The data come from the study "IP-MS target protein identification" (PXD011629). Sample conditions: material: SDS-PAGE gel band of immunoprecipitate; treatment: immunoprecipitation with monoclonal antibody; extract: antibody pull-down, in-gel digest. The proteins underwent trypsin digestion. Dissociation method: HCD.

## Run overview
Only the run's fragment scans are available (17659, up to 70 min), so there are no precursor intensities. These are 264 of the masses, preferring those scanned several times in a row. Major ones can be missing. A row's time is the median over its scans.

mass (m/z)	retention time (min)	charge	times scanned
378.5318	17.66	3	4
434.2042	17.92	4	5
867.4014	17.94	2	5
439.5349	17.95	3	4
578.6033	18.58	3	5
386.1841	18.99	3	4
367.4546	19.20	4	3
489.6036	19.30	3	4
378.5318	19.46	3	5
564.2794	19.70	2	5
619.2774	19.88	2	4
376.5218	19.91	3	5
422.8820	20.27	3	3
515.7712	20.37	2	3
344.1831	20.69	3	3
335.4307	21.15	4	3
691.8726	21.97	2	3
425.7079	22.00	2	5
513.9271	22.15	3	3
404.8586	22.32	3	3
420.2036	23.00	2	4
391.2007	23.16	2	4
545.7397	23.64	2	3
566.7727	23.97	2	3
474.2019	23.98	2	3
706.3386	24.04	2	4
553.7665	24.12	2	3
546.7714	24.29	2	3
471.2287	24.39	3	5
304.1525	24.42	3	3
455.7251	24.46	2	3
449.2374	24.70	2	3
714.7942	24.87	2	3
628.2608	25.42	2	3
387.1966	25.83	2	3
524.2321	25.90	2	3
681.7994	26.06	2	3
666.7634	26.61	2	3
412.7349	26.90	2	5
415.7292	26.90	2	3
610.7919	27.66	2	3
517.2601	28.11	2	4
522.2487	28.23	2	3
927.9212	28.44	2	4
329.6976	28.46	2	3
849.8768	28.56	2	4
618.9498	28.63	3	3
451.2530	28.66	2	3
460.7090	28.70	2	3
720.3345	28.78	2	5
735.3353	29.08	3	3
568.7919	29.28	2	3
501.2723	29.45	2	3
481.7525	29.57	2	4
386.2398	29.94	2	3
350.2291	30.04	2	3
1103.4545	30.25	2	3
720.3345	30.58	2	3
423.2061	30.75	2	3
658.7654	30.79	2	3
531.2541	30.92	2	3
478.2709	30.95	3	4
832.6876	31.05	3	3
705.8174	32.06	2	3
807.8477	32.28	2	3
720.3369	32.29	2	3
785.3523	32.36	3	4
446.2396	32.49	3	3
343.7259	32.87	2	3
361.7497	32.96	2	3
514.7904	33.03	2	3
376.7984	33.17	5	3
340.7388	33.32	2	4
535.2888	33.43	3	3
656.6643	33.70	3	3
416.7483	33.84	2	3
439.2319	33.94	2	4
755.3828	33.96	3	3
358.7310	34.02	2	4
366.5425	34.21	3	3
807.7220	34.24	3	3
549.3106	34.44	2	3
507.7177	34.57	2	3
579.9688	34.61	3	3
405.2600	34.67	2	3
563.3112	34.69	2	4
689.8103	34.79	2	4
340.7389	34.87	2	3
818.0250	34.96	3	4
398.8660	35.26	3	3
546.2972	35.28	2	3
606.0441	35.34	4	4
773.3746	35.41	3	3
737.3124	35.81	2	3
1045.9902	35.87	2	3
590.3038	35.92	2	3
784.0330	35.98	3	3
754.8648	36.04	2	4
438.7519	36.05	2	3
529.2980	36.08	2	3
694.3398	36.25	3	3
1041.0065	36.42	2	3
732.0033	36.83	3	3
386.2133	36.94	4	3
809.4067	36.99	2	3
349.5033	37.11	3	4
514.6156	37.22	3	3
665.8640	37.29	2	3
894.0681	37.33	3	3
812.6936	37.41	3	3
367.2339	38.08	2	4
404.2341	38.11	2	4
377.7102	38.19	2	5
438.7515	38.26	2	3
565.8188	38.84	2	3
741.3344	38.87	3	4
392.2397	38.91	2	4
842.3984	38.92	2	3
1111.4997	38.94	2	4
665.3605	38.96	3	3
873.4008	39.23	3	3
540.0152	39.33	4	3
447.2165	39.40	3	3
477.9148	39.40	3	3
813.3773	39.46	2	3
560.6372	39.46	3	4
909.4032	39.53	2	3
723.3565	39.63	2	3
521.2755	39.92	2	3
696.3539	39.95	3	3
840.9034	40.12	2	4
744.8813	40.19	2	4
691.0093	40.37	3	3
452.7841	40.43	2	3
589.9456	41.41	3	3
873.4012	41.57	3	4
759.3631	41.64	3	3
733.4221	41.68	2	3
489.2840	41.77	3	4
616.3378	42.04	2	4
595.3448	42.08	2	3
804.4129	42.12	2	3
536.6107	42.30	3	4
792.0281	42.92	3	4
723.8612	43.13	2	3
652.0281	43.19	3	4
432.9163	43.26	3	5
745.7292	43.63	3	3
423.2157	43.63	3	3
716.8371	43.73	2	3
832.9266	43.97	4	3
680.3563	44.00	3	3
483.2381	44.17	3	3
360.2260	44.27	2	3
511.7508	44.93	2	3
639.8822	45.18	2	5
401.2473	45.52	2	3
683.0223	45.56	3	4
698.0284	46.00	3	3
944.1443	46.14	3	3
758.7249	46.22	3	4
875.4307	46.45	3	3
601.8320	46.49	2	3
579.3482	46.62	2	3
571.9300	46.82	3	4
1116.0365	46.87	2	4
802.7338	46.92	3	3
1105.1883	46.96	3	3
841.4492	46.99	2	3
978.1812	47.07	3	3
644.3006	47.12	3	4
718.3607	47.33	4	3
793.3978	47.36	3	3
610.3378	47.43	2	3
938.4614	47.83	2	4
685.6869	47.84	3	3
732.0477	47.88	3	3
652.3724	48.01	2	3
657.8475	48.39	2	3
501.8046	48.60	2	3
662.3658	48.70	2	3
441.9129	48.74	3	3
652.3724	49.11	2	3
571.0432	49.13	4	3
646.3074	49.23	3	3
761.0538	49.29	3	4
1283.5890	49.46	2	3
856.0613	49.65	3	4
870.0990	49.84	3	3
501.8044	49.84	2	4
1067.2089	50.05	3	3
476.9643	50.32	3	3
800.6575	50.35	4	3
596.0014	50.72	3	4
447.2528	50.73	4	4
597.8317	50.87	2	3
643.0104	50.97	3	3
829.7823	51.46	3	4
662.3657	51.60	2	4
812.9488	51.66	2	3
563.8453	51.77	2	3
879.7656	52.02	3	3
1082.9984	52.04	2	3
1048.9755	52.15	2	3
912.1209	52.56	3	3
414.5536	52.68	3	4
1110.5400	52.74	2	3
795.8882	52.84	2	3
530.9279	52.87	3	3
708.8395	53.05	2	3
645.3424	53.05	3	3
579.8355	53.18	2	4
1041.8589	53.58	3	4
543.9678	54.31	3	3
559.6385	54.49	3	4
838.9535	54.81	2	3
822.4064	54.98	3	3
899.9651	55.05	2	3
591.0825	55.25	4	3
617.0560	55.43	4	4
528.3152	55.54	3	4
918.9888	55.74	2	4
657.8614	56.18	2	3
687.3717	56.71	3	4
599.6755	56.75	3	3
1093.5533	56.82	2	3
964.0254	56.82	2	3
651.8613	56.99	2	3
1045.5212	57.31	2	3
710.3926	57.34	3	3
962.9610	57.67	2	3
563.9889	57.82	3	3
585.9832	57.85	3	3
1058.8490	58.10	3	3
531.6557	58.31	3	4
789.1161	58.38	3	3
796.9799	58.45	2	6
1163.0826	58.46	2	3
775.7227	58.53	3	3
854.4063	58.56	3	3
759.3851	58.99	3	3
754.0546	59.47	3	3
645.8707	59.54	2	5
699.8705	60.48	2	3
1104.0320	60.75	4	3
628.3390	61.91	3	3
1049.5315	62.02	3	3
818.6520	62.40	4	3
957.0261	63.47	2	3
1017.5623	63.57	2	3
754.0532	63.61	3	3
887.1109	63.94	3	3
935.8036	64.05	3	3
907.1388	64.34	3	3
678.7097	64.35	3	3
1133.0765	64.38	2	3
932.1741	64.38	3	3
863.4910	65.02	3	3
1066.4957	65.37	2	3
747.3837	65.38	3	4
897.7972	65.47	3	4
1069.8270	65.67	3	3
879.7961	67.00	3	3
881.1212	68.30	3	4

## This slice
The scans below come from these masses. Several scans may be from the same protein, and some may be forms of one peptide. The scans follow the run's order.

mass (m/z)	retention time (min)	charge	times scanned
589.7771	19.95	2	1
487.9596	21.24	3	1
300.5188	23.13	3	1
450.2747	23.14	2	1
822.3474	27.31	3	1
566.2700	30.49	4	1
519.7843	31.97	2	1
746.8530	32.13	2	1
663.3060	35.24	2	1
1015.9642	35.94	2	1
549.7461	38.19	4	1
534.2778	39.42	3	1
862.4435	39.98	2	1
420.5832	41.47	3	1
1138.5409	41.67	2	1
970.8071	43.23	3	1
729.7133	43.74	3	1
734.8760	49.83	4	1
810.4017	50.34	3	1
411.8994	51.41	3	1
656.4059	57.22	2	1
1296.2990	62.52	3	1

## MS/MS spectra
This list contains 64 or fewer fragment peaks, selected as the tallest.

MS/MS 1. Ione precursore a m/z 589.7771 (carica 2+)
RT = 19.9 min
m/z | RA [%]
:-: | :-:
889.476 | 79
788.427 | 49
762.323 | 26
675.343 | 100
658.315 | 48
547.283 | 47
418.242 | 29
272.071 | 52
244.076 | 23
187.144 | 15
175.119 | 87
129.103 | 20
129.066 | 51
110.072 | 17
First choice: EC[+57.0215]TIQEKDR - 99%
From: PHD finger-like domain-containing protein 5A (PHF5A, Q7RTV0, Homo sapiens)
Explained peaks: y1 = 175.119 | b2-H2O = 272.071 | y3 = 418.242 | y4 = 547.283 | y5-NH3 = 658.315 | y5 = 675.343 | y6 = 788.427 | y7 = 889.476

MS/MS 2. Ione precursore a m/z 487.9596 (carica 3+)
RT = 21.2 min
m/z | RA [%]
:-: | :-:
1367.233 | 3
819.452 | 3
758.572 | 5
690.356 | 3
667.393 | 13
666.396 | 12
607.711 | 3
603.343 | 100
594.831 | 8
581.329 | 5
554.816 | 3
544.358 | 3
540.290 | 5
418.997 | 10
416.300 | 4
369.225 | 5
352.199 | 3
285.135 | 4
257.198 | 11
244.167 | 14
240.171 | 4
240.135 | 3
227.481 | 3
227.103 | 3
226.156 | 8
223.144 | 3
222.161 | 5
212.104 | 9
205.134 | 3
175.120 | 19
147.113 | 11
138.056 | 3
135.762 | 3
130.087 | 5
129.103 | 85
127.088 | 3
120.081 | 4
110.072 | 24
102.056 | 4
First choice: KKPNATRPVTPPR - 99%
From: Serine/threonine-protein phosphatase PP1-gamma catalytic subunit (PPP1CC, P36873, Homo sapiens)
Explained peaks: b2++ = 129.103 | y1 = 175.120 | PN internal = 212.104 | KP internal = 226.156 | b2-NH3 = 240.171 | b2 = 257.198 | y3-NH3 = 352.199 | y3 = 369.225 | PNATR internal = 540.290 | y10++ = 554.816 | y11-NH3++ = 594.831 | y11++ = 603.343 | y6 = 666.396 | y12++ = 667.393

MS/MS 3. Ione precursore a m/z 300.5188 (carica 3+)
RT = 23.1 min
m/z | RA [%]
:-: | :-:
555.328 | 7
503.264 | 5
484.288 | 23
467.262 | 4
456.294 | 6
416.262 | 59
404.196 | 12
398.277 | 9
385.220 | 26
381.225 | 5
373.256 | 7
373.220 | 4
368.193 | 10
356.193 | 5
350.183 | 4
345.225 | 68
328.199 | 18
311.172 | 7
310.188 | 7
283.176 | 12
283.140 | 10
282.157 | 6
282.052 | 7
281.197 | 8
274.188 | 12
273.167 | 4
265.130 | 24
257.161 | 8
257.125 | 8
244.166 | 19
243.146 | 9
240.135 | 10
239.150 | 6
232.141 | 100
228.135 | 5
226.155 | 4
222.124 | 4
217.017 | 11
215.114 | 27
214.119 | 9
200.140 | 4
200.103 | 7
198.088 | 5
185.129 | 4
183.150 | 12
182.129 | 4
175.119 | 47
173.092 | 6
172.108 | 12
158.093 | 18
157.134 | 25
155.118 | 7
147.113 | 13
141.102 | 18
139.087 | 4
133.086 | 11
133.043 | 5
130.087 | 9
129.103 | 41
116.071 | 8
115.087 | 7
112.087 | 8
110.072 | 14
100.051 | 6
First choice: KQAGVAIGR - 99%
From: PHD finger-like domain-containing protein 5A (PHF5A, Q7RTV0, Homo sapiens)
Explained peaks: imm. R-NH3 = 112.087 | AI-CO internal = 157.134 | y1-NH3 = 158.093 | QA-CO internal = 172.108 | y1 = 175.119 | AI internal = 185.129 | QA internal = 200.103 | y2-NH3 = 215.114 | AGV internal = 228.135 | y2 = 232.141 | b2-H2O = 239.150 | b2-NH3 = 240.135 | QAG internal = 257.125 | b2 = 257.161 | b3-H2O = 310.188 | b3-NH3 = 311.172 | b3 = 328.199 | y3 = 345.225 | QAGV internal = 356.193 | b4-NH3 = 368.193 | b4 = 385.220 | y4 = 416.262 | a5 = 456.294 | b5-NH3 = 467.262 | b5 = 484.288 | b6 = 555.328

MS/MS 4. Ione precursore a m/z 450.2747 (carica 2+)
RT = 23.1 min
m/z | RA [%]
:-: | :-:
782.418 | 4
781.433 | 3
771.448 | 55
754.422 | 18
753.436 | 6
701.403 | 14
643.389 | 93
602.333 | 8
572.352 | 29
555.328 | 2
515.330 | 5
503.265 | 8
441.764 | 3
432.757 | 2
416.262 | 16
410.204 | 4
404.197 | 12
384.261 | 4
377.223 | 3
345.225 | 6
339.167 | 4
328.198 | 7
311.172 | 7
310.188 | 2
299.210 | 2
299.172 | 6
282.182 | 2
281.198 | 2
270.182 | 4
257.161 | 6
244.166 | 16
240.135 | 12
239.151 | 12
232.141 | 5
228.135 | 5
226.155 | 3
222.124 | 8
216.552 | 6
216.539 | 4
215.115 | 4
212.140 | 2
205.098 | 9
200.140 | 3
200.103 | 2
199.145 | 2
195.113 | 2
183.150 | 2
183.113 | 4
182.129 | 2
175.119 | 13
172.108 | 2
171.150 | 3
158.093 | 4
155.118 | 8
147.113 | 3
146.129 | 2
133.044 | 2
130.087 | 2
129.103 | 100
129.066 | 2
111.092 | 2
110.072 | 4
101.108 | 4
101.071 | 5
The same neutral mass as scan 3, at another charge and at about the same time. The peaks in common include that scan's b2, b3, b6, y1, y2, y3 and y4.
First choice: KQAGVAIGR - 99%
From: PHD finger-like domain-containing protein 5A (PHF5A, Q7RTV0, Homo sapiens)
Explained peaks: imm. Q = 101.071 | a1 = 101.108 | AG internal = 129.066 | y1-NH3 = 158.093 | QA-CO internal = 172.108 | y1 = 175.119 | QA internal = 200.103 | y2-NH3 = 215.115 | AGV internal = 228.135 | y2 = 232.141 | b2-H2O = 239.151 | b2-NH3 = 240.135 | b2 = 257.161 | AGVA internal = 299.172 | b3-H2O = 310.188 | b3-NH3 = 311.172 | b3 = 328.198 | y3 = 345.225 | y4 = 416.262 | prec-NH3++ = 441.764 | y5 = 515.330 | b6 = 555.328 | y6 = 572.352 | y7 = 643.389 | y8-NH3 = 754.422 | y8 = 771.448

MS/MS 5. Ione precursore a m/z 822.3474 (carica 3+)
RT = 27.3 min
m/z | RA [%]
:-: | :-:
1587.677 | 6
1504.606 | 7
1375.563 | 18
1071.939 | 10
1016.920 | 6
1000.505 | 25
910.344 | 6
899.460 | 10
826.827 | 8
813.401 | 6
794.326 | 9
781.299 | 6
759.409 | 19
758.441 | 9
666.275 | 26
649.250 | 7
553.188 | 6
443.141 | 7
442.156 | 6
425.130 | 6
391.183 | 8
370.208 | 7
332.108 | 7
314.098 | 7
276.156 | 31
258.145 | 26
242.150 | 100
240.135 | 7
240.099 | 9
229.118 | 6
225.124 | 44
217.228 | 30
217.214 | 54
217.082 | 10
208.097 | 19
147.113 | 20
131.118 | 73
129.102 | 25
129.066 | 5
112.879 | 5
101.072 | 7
First choice: LQQDSEIM[+15.9949]ESSYKEDQM[+15.9949]DEK - 99%
From: GPI-anchor transamidase (PIGK, Q92643, Homo sapiens)
Explained peaks: imm. Q = 101.072 | y1-H2O = 129.102 | y1 = 147.113 | SE internal = 217.082 | b2-NH3 = 225.124 | b2 = 242.150 | y2-H2O = 258.145 | y2 = 276.156 | DSE-H2O internal = 314.098 | DSE internal = 332.108 | b3 = 370.208 | y3 = 391.183 | y5-NH3 = 649.250 | y5 = 666.275 | y6 = 781.299 | y7 = 910.344 | y11 = 1375.563 | y12 = 1504.606

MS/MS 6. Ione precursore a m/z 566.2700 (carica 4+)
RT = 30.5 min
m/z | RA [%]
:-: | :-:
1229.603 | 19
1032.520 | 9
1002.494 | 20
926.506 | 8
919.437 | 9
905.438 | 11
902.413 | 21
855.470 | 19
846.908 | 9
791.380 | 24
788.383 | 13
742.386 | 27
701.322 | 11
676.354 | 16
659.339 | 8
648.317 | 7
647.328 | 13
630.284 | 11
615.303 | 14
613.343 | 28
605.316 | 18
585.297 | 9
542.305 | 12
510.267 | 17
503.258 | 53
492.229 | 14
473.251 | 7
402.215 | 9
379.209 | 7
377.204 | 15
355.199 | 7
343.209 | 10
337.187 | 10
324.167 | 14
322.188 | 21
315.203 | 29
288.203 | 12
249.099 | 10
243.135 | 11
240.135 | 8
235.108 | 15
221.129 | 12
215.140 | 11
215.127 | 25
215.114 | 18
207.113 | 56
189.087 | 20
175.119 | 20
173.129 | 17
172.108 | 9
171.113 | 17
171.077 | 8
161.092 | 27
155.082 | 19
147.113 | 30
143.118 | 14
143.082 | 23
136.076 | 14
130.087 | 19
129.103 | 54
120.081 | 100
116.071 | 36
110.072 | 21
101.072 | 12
First choice: STFSFSM[+15.9949]TKPSEKESEQPAK - 90%
From: Nuclear pore complex protein Nup153 (NUP153, P49790, Homo sapiens)
Explained peaks: imm. Q = 101.072 | imm. F = 120.081 | y1-H2O = 129.103 | y1-NH3 = 130.087 | y1 = 147.113 | a2 = 161.092 | b2-H2O = 171.077 | b2 = 189.087 | y3 = 315.203 | b13+++ = 492.229 | y11++ = 615.303 | y6 = 659.339 | y7 = 788.383 | y15++ = 846.908 | y11 = 1229.603

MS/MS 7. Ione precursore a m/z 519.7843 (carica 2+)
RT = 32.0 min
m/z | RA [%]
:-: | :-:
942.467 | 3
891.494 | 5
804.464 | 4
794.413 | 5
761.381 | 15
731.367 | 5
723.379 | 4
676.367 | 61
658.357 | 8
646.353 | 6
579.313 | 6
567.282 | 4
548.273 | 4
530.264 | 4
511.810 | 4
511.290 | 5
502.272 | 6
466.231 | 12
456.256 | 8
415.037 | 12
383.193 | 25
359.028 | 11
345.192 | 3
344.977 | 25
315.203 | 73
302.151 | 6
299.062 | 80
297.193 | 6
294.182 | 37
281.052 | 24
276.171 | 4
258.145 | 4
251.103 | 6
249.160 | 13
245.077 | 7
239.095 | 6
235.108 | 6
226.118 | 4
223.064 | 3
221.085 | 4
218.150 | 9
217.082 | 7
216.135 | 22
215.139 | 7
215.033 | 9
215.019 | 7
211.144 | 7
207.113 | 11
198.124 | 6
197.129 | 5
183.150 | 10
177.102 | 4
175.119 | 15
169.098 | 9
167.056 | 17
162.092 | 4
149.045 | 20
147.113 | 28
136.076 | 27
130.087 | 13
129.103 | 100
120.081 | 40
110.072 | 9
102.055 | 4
First choice: FSKPIGDFK - 99%
From: Nuclear pore complex protein Nup153 (NUP153, P49790, Homo sapiens)
Explained peaks: imm. F = 120.081 | y1-H2O = 129.103 | y1-NH3 = 130.087 | y1 = 147.113 | a2 = 207.113 | b2 = 235.108 | y2-H2O = 276.171 | y2 = 294.182 | b3-H2O = 345.192 | PIGD internal = 383.193 | y4 = 466.231 | PIGDF internal = 530.264 | y5 = 579.313 | y6-H2O = 658.357 | y6 = 676.367 | y7 = 804.464 | y8 = 891.494

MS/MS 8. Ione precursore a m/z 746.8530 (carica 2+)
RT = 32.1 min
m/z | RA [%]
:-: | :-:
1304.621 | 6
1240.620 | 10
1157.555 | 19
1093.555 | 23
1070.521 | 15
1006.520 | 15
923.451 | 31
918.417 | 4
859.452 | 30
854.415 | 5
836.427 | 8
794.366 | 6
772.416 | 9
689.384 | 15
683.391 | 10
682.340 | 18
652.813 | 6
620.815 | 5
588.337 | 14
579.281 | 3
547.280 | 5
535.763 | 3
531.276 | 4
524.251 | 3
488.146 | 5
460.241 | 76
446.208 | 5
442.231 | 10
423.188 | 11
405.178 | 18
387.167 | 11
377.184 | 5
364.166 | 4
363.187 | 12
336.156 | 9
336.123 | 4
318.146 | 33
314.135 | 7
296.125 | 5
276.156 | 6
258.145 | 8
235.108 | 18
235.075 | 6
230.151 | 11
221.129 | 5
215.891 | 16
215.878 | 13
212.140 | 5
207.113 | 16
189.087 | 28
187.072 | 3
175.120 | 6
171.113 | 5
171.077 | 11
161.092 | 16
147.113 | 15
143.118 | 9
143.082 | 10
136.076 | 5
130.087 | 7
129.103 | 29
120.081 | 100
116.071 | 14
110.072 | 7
Compared with scan 6, the neutral mass is about 769.36 Da lighter. The peaks in common include that scan's b2 and y1. Shifted by that mass: that scan's y11 to 460.241 (y4 here).
First choice: STFSFSM[+15.9949]TKPSEK - 99%
From: Nuclear pore complex protein Nup153 (NUP153, P49790, Homo sapiens)
Explained peaks: imm. F = 120.081 | y1-H2O = 129.103 | y1-NH3 = 130.087 | y1 = 147.113 | a2 = 161.092 | b2-H2O = 171.077 | b2 = 189.087 | FS-CO internal = 207.113 | TK-H2O internal = 212.140 | TK internal = 230.151 | SM[+15.9949] internal = 235.075 | FS internal = 235.108 | y2-H2O = 258.145 | y2 = 276.156 | PSE-H2O internal = 296.125 | PSE internal = 314.135 | b3-H2O = 318.146 | SM[+15.9949]T internal = 336.123 | b3 = 336.156 | y3 = 363.187 | M[+15.9949]TK internal = 377.184 | b4-H2O = 405.178 | b4 = 423.188 | y4-H2O = 442.231 | y4 = 460.241 | y9++ = 535.763 | y10-CH4SO++ = 547.280 | y10++ = 579.281 | y5 = 588.337 | y11-CH4SO++ = 620.815 | y11++ = 652.813 | y6 = 689.384 | y7-CH4SO = 772.416 | y7 = 836.427 | y8-CH4SO = 859.452 | y8 = 923.451 | y9-CH4SO = 1006.520 | y9 = 1070.521 | y10-CH4SO = 1093.555 | y10 = 1157.555 | y11-CH4SO = 1240.620 | y11 = 1304.621

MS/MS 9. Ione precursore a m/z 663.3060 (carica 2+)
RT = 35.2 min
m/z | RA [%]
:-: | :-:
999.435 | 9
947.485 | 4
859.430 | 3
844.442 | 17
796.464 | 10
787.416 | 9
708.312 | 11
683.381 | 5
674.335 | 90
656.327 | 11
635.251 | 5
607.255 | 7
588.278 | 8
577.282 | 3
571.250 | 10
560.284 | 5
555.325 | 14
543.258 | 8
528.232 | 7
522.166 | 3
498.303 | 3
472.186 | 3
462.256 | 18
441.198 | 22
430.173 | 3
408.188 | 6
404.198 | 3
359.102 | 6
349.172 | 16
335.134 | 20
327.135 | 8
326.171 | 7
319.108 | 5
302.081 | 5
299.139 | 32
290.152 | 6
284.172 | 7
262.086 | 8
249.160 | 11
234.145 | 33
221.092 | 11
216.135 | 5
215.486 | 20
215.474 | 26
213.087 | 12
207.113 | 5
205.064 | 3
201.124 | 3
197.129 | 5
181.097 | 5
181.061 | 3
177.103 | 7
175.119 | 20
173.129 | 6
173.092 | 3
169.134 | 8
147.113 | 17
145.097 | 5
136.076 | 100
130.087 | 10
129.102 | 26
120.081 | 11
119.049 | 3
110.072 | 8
First choice: YGNM[+15.9949]GLPDIDSK - 99%
From: Protein unc-93 homolog B1 (UNC93B1, Q9H1C4, Homo sapiens)
Explained peaks: y1-H2O = 129.102 | y1-NH3 = 130.087 | imm. Y = 136.076 | y1 = 147.113 | M[+15.9949]G internal = 205.064 | PD internal = 213.087 | y2-H2O = 216.135 | b2 = 221.092 | y2 = 234.145 | NM[+15.9949] internal = 262.086 | GNM[+15.9949] internal = 319.108 | LPD internal = 326.171 | b3 = 335.134 | y3 = 349.172 | PDID internal = 441.198 | y4 = 462.256 | b5-NH3 = 522.166 | PDIDS internal = 528.232 | y5 = 577.282 | b6-CH4SO = 588.278 | b6-NH3 = 635.251 | y6-H2O = 656.327 | y6 = 674.335 | y7 = 787.416 | y8 = 844.442

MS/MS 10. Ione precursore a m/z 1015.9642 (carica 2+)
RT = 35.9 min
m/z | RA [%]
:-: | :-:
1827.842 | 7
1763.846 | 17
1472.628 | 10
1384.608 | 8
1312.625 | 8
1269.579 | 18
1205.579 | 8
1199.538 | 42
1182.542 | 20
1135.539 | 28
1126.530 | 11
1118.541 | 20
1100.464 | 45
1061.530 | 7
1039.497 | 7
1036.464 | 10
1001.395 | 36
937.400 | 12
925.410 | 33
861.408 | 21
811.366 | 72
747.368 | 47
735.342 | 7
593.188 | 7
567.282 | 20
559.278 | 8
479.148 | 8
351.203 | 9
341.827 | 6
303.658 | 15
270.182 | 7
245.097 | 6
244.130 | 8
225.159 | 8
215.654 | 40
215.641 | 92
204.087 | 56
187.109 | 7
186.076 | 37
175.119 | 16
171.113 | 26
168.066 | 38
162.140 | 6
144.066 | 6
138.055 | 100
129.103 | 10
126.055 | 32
First choice: IGVSSDSGSINPM[+15.9949]SEGFK and O-linked sugar of composition HexNAc1 (+203.079 Da), position not fixed by the fragments - 90%
From: Nuclear pore complex protein Nup153 (NUP153, P49790, Homo sapiens)
Explained peaks: y1-H2O = 129.103 | ox HexNAc fragment = 138.055 | ox HexNAc fragment = 144.066 | ox HexNAc-2H2O = 168.066 | b2 = 171.113 | ox HexNAc-H2O = 186.076 | VS internal = 187.109 | ox HexNAc = 204.087 | GVS internal = 244.130 | PM[+15.9949] internal = 245.097 | b3 = 270.182 | y3 = 351.203 | b6 = 559.278 | y5 = 567.282 | y7-CH4SO = 747.368 | y7 = 811.366 | y8-CH4SO = 861.408 | y8 = 925.410 | y10-CH4SO = 1061.530 | y11 = 1182.542 | y12-CH4SO = 1205.579 | y12 = 1269.579 | y13 = 1384.608 | Y0 = 1827.842

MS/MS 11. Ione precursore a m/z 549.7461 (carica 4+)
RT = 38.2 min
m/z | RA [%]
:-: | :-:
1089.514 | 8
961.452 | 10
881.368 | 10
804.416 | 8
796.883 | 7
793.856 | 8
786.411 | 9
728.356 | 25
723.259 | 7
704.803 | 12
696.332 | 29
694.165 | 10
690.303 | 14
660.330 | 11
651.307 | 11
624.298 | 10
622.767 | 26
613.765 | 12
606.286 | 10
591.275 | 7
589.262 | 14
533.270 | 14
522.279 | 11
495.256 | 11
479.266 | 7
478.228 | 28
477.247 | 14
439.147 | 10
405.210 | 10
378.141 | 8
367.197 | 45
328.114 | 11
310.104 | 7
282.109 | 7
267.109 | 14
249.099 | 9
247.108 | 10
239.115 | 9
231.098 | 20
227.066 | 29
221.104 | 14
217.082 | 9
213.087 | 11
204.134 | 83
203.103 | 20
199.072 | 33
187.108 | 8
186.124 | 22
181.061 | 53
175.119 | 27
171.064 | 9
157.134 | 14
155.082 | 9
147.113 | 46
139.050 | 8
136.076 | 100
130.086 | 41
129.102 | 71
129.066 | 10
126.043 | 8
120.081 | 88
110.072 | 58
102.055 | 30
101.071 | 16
First choice: EDTEEHHLRDYFEQYGK - 99%
From: Heterogeneous nuclear ribonucleoprotein A1 (HNRNPA1, P09651, Homo sapiens) (or a close relative)
Explained peaks: imm. Q = 101.071 | a1 = 102.055 | imm. H = 110.072 | imm. F = 120.081 | y1-H2O = 129.102 | y1-NH3 = 130.086 | imm. Y = 136.076 | y1 = 147.113 | y2-H2O = 186.124 | y2-NH3 = 187.108 | TE-CO internal = 203.103 | y2 = 204.134 | TE-H2O internal = 213.087 | a2 = 217.082 | b2-H2O = 227.066 | TE internal = 231.098 | EH-CO internal = 239.115 | EH-H2O internal = 249.099 | EH internal = 267.109 | b3-H2O = 328.114 | y3 = 367.197 | y4-H2O = 477.247 | y4-NH3 = 478.228 | y4 = 495.256 | HLRD internal = 522.279 | y5-H2O = 606.286 | b10-H2O++ = 622.767 | y5 = 624.298 | y15+++ = 651.307 | b6-H2O = 723.259 | y11++ = 728.356 | y12++ = 796.883

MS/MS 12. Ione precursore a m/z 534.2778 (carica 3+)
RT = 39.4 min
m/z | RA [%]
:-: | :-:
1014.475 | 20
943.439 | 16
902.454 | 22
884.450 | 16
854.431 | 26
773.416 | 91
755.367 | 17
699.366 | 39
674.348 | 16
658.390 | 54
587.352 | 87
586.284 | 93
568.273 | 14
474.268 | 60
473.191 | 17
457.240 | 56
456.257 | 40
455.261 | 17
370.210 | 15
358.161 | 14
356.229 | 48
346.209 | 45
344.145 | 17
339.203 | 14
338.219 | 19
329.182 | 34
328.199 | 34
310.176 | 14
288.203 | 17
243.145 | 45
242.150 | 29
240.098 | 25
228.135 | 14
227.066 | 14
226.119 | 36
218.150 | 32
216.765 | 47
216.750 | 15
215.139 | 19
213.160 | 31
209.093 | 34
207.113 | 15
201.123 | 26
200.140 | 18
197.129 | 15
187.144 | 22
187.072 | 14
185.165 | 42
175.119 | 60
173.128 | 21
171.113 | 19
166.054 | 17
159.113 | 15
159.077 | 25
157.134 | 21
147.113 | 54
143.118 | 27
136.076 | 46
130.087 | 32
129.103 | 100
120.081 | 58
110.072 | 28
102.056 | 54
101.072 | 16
First choice: QIVEQTEGNDNLLK - 90%
From: Pumilio homolog 5 (ZEAMMB73_Zm00001d049761, A0A1D6PXT6, Zea mays)
Explained peaks: a1 = 101.072 | imm. E = 102.056 | y1-H2O = 129.103 | y1-NH3 = 130.087 | y1 = 147.113 | y3++ = 187.144 | b2 = 242.150 | b6 = 699.366 | y7 = 773.416 | y8-H2O = 884.450 | y8 = 902.454

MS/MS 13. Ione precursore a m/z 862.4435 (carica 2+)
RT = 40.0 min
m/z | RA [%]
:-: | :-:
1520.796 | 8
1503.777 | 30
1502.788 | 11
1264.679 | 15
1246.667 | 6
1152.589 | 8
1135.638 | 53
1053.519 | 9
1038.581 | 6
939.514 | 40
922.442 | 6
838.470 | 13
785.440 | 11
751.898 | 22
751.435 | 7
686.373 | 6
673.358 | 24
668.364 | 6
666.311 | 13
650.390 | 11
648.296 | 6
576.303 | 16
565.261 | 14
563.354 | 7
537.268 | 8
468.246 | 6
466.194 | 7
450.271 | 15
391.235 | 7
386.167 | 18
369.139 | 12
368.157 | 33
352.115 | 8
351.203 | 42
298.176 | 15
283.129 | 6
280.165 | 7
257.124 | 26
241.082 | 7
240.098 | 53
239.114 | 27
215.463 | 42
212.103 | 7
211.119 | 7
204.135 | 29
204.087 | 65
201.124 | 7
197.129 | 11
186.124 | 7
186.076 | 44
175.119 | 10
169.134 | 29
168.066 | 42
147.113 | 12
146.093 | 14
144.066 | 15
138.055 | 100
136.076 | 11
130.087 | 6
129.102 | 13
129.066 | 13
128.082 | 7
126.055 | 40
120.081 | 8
First choice: QQEPVTSTSLVFGK with O-linked sugar of composition HexNAc1 (+203.079 Da) (unlocalised) - 90%
From: Nuclear pore complex protein Nup153 (NUP153, P49790, Homo sapiens)
Explained peaks: imm. F = 120.081 | y1-H2O = 129.102 | y1-NH3 = 130.087 | ox HexNAc fragment = 138.055 | ox HexNAc fragment = 144.066 | y1 = 147.113 | ox HexNAc-2H2O = 168.066 | PV-CO internal = 169.134 | ox HexNAc-H2O = 186.076 | y2-H2O = 186.124 | PV internal = 197.129 | VT internal = 201.124 | ox HexNAc = 204.087 | y2 = 204.135 | b2-H2O = 239.114 | b2-NH3 = 240.098 | b2 = 257.124 | PVT-H2O internal = 280.165 | PVT internal = 298.176 | y3 = 351.203 | b3-H2O = 368.157 | b3-NH3 = 369.139 | b3 = 386.167 | y4 = 450.271 | b4-NH3 = 466.194 | y5 = 563.354 | b5-NH3 = 565.261 | y6 = 650.390 | b6-NH3 = 666.311 | y7 = 751.435 | y8 = 838.470 | y9 = 939.514 | y10 = 1038.581 | b10-H2O = 1053.519 | y11 = 1135.638 | b11-H2O = 1152.589 | y12-H2O = 1246.667 | y12 = 1264.679 | Y0 = 1520.796

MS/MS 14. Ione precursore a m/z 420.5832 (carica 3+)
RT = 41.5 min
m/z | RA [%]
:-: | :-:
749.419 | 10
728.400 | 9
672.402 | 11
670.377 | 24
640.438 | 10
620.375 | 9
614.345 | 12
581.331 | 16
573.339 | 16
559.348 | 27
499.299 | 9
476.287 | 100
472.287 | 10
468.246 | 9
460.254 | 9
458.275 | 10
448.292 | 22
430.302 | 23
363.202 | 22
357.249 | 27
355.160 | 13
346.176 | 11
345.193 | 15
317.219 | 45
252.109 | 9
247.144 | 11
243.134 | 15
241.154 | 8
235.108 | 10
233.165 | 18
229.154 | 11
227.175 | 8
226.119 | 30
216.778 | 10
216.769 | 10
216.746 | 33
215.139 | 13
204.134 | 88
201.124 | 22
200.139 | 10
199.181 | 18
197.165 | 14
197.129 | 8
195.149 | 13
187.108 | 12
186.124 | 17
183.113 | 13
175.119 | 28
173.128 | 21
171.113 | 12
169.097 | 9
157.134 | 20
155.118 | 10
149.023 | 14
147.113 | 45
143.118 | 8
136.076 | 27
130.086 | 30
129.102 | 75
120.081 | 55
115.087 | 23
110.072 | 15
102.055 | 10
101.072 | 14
First choice: KAYLPQELLGK - 99%
From: Small ribosomal subunit protein mS29 (DAP3, P51398, Homo sapiens)
Explained peaks: imm. Q = 101.072 | imm. E = 102.055 | y1-H2O = 129.102 | y1-NH3 = 130.086 | imm. Y = 136.076 | LG-CO internal = 143.118 | y1 = 147.113 | LG internal = 171.113 | b2-NH3 = 183.113 | y2-H2O = 186.124 | y2-NH3 = 187.108 | LL-CO internal = 199.181 | b2 = 200.139 | y2 = 204.134 | EL-CO internal = 215.139 | PQ internal = 226.119 | LL internal = 227.175 | AY internal = 235.108 | EL internal = 243.134 | y3 = 317.219 | b3-H2O = 345.193 | b3-NH3 = 346.176 | PQE internal = 355.160 | b3 = 363.202 | y4 = 430.302 | a4 = 448.292 | b4-H2O = 458.275 | LPQE internal = 468.246 | b4 = 476.287 | y5 = 559.348 | b5 = 573.339 | PQELL internal = 581.331 | y6-NH3 = 670.377

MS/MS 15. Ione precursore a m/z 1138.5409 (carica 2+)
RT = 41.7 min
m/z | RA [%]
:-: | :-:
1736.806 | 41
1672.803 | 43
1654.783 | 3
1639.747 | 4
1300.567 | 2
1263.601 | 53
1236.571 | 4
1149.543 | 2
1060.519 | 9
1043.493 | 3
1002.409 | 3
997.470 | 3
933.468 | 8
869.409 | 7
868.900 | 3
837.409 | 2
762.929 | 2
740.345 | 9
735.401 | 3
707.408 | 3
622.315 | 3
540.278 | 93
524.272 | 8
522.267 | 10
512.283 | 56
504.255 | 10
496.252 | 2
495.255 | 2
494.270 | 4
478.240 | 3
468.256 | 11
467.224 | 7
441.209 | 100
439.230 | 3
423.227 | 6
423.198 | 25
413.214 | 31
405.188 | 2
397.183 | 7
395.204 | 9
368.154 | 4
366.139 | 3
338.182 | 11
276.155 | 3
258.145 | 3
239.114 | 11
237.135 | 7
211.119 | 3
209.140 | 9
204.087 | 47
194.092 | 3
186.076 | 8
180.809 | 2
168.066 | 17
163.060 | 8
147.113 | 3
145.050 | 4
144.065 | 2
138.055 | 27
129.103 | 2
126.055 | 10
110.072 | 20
First choice: TTTHVPPELGQIM[+15.9949]DSETFEK - 99%
From: CAAX prenyl protease 1 homolog (ZMPSTE24, O75844, Homo sapiens)
Explained peaks: imm. H = 110.072 | y1-H2O = 129.103 | y1 = 147.113 | HV-CO internal = 209.140 | TH-CO internal = 211.119 | HV internal = 237.135 | TH internal = 239.114 | y2-H2O = 258.145 | y2 = 276.155 | THV internal = 338.182 | a4 = 413.214 | b4-H2O = 423.198 | y3 = 423.227 | TTHV internal = 439.230 | b4 = 441.209 | a5 = 512.283 | b5-H2O = 522.267 | y4 = 524.272 | b5 = 540.278 | PPELGQ internal = 622.315 | y6 = 740.345 | y15++ = 868.900 | y8 = 1002.409 | y11-CH4SO = 1236.571 | y11 = 1300.567 | y14 = 1639.747 | y15-CH4SO = 1672.803 | y15 = 1736.806

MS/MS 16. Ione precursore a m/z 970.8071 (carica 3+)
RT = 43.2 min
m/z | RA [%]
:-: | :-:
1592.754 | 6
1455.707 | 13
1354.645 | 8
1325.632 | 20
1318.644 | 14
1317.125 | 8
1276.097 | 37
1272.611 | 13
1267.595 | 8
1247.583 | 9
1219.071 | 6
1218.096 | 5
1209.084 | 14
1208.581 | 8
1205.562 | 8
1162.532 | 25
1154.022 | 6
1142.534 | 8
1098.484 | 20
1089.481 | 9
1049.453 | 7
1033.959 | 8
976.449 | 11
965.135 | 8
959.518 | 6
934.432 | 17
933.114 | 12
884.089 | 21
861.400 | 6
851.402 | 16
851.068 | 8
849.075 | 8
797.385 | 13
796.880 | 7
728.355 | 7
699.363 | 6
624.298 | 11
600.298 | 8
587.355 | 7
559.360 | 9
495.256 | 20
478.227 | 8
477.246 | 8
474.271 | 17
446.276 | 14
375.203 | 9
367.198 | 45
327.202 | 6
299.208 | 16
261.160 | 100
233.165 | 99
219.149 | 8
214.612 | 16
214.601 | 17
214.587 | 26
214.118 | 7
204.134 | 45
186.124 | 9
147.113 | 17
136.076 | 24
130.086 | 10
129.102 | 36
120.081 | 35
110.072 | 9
Relative to scan 11, this peptide measures about 714.44 Da heavier. Shared peaks include scan 11's y1, y2, y3, y4 and y5.
First choice: IFVGGIKEDTEEHHLRDYFEQYGK - 99%
From: Heterogeneous nuclear ribonucleoprotein A1 (HNRNPA1, P09651, Homo sapiens) (or a close relative)
Explained peaks: imm. H = 110.072 | imm. F = 120.081 | y1-H2O = 129.102 | y1-NH3 = 130.086 | imm. Y = 136.076 | y1 = 147.113 | y2-H2O = 186.124 | y2 = 204.134 | VGG internal = 214.118 | a2 = 233.165 | b2 = 261.160 | GIK internal = 299.208 | VGGI internal = 327.202 | y3 = 367.198 | a5 = 446.276 | b5 = 474.271 | y4-H2O = 477.246 | y4-NH3 = 478.227 | y4 = 495.256 | a6 = 559.360 | b6 = 587.355 | y5 = 624.298 | b13++ = 728.355 | b14++ = 796.880 | y21+++ = 851.068 | y21+++ iso1 = 851.402 | y13++ = 861.400 | y22+++ = 884.089 | y23+++ = 933.114 | y7 = 934.432 | b9 = 959.518 | prec-NH3+++ = 965.135 | y15++ = 976.449 | y16++ = 1033.959 | y8 = 1049.453 | y17-H2O++ = 1089.481 | y17++ = 1098.484 | y18-NH3++ = 1154.022 | y18++ = 1162.532 | y9 = 1205.562 | b20++ = 1208.581 | b20++ iso1 = 1209.084 | y19++ = 1219.071 | y20++ = 1247.583 | b21++ = 1272.611 | y21++ = 1276.097 | y22-NH3++ = 1317.125 | b12 = 1318.644 | y22++ = 1325.632 | b13 = 1455.707 | b14 = 1592.754

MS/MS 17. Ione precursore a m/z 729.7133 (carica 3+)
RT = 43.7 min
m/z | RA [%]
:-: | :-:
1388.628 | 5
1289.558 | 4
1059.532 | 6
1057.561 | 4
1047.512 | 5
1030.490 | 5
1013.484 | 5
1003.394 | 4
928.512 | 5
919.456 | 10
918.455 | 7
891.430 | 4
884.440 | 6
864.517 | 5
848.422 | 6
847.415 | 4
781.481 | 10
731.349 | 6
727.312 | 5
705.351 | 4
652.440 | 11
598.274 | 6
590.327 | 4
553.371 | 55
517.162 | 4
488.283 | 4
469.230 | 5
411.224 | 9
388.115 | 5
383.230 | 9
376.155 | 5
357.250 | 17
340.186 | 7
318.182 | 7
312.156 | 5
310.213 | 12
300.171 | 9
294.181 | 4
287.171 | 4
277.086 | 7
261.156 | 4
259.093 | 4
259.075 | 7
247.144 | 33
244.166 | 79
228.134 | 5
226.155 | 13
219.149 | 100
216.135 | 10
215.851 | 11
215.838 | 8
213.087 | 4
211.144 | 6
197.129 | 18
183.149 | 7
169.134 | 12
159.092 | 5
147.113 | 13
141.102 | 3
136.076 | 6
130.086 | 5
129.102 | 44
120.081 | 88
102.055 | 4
First choice: FVASKPLEEEEM[+15.9949]EVPVLPK - 99%
From: Nuclear pore complex protein Nup153 (NUP153, P49790, Homo sapiens)
Explained peaks: imm. E = 102.055 | imm. F = 120.081 | y1-H2O = 129.102 | y1-NH3 = 130.086 | y1 = 147.113 | VP-CO internal = 169.134 | PL-CO internal = 183.149 | VP internal = 197.129 | PL internal = 211.144 | SK internal = 216.135 | a2 = 219.149 | y2-H2O = 226.155 | y2 = 244.166 | b2 = 247.144 | EM[+15.9949]-H2O internal = 259.075 | EE internal = 259.093 | EM[+15.9949] internal = 277.086 | ASK internal = 287.171 | b3-H2O = 300.171 | PVL internal = 310.213 | b3 = 318.182 | PLE internal = 340.186 | y3 = 357.250 | M[+15.9949]EV internal = 376.155 | PLEE internal = 469.230 | y5 = 553.371 | PLEEE internal = 598.274 | y6 = 652.440 | PLEEEE internal = 727.312 | y7 = 781.481 | y8-CH4SO = 864.517 | y8 = 928.512 | y9 = 1057.561

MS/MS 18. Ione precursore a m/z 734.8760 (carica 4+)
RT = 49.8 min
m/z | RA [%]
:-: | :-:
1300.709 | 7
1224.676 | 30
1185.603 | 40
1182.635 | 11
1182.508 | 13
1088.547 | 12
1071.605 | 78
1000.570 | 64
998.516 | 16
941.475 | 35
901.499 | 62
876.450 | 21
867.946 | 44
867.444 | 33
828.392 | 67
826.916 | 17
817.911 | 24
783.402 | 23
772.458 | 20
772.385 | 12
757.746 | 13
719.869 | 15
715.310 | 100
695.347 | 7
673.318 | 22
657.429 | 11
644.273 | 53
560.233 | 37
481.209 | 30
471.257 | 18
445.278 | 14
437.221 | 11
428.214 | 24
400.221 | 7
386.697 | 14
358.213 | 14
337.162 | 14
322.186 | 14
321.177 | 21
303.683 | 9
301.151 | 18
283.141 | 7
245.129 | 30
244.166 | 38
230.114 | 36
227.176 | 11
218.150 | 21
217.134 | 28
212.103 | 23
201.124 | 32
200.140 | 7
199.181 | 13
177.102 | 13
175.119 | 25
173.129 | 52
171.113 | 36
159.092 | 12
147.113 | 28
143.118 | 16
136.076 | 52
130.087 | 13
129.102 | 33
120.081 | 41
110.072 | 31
First choice: NNHGHIVTVASAAGHVSVPFLLAYC[+57.0215]SSK - 99%
From: Estradiol 17-beta-dehydrogenase 11 (HSD17B11, Q8NBQ5, Homo sapiens)
Explained peaks: imm. H = 110.072 | imm. F = 120.081 | y1-H2O = 129.102 | y1-NH3 = 130.087 | imm. Y = 136.076 | VA-CO internal = 143.118 | y1 = 147.113 | VA internal = 171.113 | VT-CO internal = 173.129 | LL-CO internal = 199.181 | VT internal = 201.124 | ASA-H2O internal = 212.103 | PF-CO internal = 217.134 | LL internal = 227.176 | ASA internal = 230.114 | PF internal = 245.129 | ASAA internal = 301.151 | y3 = 321.177 | b6++ = 337.162 | PFL internal = 358.213 | b7++ = 386.697 | b8-H2O++ = 428.214 | b8++ = 437.221 | y4 = 481.209 | b5 = 560.233 | y5 = 644.273 | b6 = 673.318 | y6 = 715.310 | b7 = 772.385 | b16++ = 783.402 | b17-H2O++ = 817.911 | b17++ = 826.916 | y7 = 828.392 | b18-H2O++ = 867.444 | b18-NH3++ = 867.946 | b18++ = 876.450 | y8 = 941.475 | b20++ = 998.516 | y9 = 1088.547 | y10 = 1185.603

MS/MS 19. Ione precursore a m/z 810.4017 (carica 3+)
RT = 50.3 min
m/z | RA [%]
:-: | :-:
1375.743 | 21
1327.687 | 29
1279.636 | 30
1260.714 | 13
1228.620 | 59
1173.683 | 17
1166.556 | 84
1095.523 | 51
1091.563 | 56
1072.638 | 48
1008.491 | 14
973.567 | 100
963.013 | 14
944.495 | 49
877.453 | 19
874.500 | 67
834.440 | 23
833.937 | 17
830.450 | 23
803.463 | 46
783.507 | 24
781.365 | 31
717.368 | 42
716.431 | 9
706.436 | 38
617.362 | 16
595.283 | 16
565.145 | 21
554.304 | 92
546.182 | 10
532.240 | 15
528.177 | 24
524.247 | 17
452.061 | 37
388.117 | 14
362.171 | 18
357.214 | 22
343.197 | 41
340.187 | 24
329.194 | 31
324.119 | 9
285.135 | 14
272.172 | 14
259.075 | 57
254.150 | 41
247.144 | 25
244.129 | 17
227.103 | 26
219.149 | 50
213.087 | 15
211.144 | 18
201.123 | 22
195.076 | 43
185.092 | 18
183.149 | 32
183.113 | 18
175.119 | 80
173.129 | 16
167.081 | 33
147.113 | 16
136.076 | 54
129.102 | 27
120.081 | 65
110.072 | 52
First choice: QM[+15.9949]ETGLSPEIVHFNLYPQPGR - 99%
From: Endoplasmic reticulum mannosyl-oligosaccharide 1,2-alpha-mannosidase (MAN1B1, Q9UKM7, Homo sapiens)
Explained peaks: imm. H = 110.072 | imm. F = 120.081 | imm. Y = 136.076 | y1 = 175.119 | b2-NH3 = 259.075 | y3 = 329.194 | PEI internal = 340.187 | b3-NH3 = 388.117 | b5-NH3 = 546.182 | y5 = 554.304 | y6 = 717.368 | y7 = 830.450 | y14++ = 833.937 | y14++ iso1 = 834.440 | y15++ = 877.453 | y8 = 944.495 | y9 = 1091.563 | y10 = 1228.620 | y11 = 1327.687

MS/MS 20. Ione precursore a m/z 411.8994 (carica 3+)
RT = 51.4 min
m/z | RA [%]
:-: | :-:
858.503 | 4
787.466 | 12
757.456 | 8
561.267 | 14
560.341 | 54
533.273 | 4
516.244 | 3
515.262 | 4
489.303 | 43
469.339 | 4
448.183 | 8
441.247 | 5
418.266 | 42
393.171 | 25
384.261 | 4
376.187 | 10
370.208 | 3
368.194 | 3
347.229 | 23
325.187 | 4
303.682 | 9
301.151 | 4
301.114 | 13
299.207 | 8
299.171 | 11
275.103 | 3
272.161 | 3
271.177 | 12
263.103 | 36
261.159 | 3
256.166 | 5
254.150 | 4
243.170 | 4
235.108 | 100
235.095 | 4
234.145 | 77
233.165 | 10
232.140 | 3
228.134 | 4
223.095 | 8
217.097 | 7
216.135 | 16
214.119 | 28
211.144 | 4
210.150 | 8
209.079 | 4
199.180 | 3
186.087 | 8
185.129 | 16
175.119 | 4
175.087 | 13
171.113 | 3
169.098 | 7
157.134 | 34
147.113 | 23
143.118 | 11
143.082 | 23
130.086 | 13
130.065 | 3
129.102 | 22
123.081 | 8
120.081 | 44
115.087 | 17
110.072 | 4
First choice: DFLAGGIAAAISK - 99%
From: ADP/ATP translocase 3 (SLC25A6, P12236, Homo sapiens)
Explained peaks: AA-CO internal = 115.087 | imm. F = 120.081 | y1-H2O = 129.102 | y1-NH3 = 130.086 | AA internal = 143.082 | GI-CO internal = 143.118 | y1 = 147.113 | LA-CO internal = 157.134 | GI internal = 171.113 | LA internal = 185.129 | AGG internal = 186.087 | AAA internal = 214.119 | y2-H2O = 216.135 | GGI internal = 228.134 | FL-CO internal = 233.165 | y2 = 234.145 | a2 = 235.108 | IAA internal = 256.166 | FL internal = 261.159 | b2 = 263.103 | y6-NH3++ = 272.161 | LAGG internal = 299.171 | y3 = 347.229 | b3 = 376.187 | y4 = 418.266 | y5 = 489.303 | a6 = 533.273 | y6 = 560.341 | b6 = 561.267 | y9 = 787.466 | y10 = 858.503

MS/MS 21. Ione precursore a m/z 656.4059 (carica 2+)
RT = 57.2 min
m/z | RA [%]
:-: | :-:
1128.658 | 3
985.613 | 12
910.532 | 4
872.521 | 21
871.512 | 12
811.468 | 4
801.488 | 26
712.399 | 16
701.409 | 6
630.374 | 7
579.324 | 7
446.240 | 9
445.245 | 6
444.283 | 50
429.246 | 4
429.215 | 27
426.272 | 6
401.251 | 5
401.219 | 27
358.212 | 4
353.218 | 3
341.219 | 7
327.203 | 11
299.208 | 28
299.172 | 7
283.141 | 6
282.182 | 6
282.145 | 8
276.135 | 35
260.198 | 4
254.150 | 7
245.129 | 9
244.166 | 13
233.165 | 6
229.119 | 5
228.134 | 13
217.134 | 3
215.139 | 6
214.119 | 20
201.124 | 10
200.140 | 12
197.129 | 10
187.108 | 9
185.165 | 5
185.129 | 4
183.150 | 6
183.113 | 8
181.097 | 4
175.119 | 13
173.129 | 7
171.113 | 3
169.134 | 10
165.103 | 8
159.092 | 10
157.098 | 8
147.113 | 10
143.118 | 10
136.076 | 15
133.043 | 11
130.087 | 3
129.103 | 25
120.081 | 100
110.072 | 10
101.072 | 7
First choice: VGGIIAPFIPSLK - 99%
From: Solute carrier family 22 member 15 (SLC22A15, Q8IZD6, Homo sapiens)
Explained peaks: imm. F = 120.081 | a2 = 129.103 | y1-NH3 = 130.087 | y1 = 147.113 | b2 = 157.098 | b3 = 214.119 | GGI internal = 228.134 | y2 = 260.198 | IAP internal = 282.182 | a4 = 299.208 | b4 = 327.203 | GGII internal = 341.219 | PFI internal = 358.212 | y7++ = 401.251 | y4-H2O = 426.272 | y4 = 444.283 | FIPS internal = 445.245 | y7 = 801.488 | y8 = 872.521 | y9 = 985.613
Probable co-eluting peptide: IASGLGLAWIVGR [z=2] - y1 = 175.119 | b2 = 185.129 | y5 = 630.374 | y6 = 701.409 | y8 = 871.512 | y11 = 1128.658

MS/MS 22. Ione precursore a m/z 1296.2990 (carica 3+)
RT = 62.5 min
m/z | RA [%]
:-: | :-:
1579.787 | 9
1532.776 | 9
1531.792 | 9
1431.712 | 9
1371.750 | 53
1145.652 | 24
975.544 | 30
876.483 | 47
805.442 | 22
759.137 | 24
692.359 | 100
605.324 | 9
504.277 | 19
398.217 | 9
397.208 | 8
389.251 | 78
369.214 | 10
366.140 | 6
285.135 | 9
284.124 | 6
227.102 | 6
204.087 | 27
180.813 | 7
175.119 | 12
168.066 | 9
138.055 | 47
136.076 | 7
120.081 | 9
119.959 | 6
First choice: none found

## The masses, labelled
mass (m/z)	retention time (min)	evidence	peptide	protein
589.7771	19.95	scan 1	EC[+57.0215]TIQEKDR	PHF5A
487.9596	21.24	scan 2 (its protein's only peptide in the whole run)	KKPNATRPVTPPR	PPP1CC (rests on one peptide)
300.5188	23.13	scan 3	KQAGVAIGR	PHF5A
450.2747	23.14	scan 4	KQAGVAIGR	PHF5A
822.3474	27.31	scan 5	LQQDSEIM[+15.9949]ESSYKEDQM[+15.9949]DEK	PIGK
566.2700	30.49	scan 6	STFSFSM[+15.9949]TKPSEKESEQPAK	NUP153
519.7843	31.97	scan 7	FSKPIGDFK	NUP153
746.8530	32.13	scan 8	STFSFSM[+15.9949]TKPSEK	NUP153
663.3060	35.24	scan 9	YGNM[+15.9949]GLPDIDSK	UNC93B1
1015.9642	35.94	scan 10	IGVSSDSGSINPM[+15.9949]SEGFK, carrying O-linked sugar of composition HexNAc1 (+203.079 Da) at an undetermined site	NUP153
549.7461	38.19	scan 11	EDTEEHHLRDYFEQYGK	HNRNPA1 (or a close relative)
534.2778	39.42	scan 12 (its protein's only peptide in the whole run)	QIVEQTEGNDNLLK	Pumilio homolog 5 (A0A1D6PXT6) (rests on one peptide)
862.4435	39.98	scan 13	QQEPVTSTSLVFGK with O-linked sugar of composition HexNAc1 (+203.079 Da) (unlocalised)	NUP153
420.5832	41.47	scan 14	KAYLPQELLGK	DAP3
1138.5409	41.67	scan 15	TTTHVPPELGQIM[+15.9949]DSETFEK	ZMPSTE24
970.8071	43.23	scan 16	IFVGGIKEDTEEHHLRDYFEQYGK	HNRNPA1 (or a close relative)
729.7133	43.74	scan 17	FVASKPLEEEEM[+15.9949]EVPVLPK	NUP153
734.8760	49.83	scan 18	NNHGHIVTVASAAGHVSVPFLLAYC[+57.0215]SSK	HSD17B11
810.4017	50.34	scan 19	QM[+15.9949]ETGLSPEIVHFNLYPQPGR	MAN1B1
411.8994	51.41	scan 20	DFLAGGIAAAISK	SLC25A6
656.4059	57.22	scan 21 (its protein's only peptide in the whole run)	VGGIIAPFIPSLK	SLC22A15 (rests on one peptide)
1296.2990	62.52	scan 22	unknown	-

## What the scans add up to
- Scans 1, 3 and 4: 2 peptides of PHD finger-like domain-containing protein 5A (PHF5A, Q7RTV0, Homo sapiens). These scans cover residues 13-21 and 74-82 of its 110 residues.
- Scans 6, 7, 8, 10, 13 and 17: 6 peptides of Nuclear pore complex protein Nup153 (NUP153, P49790, Homo sapiens). These scans cover residues 456-474, 934-960, 1107-1120 and 1149-1168 of its 1475 residues.
- Scans 11 and 16: 2 peptides of Heterogeneous nuclear ribonucleoprotein A1 (HNRNPA1, P09651, Homo sapiens). These scans cover residues 107-130 of its 372 residues. Each could also come from a close relative.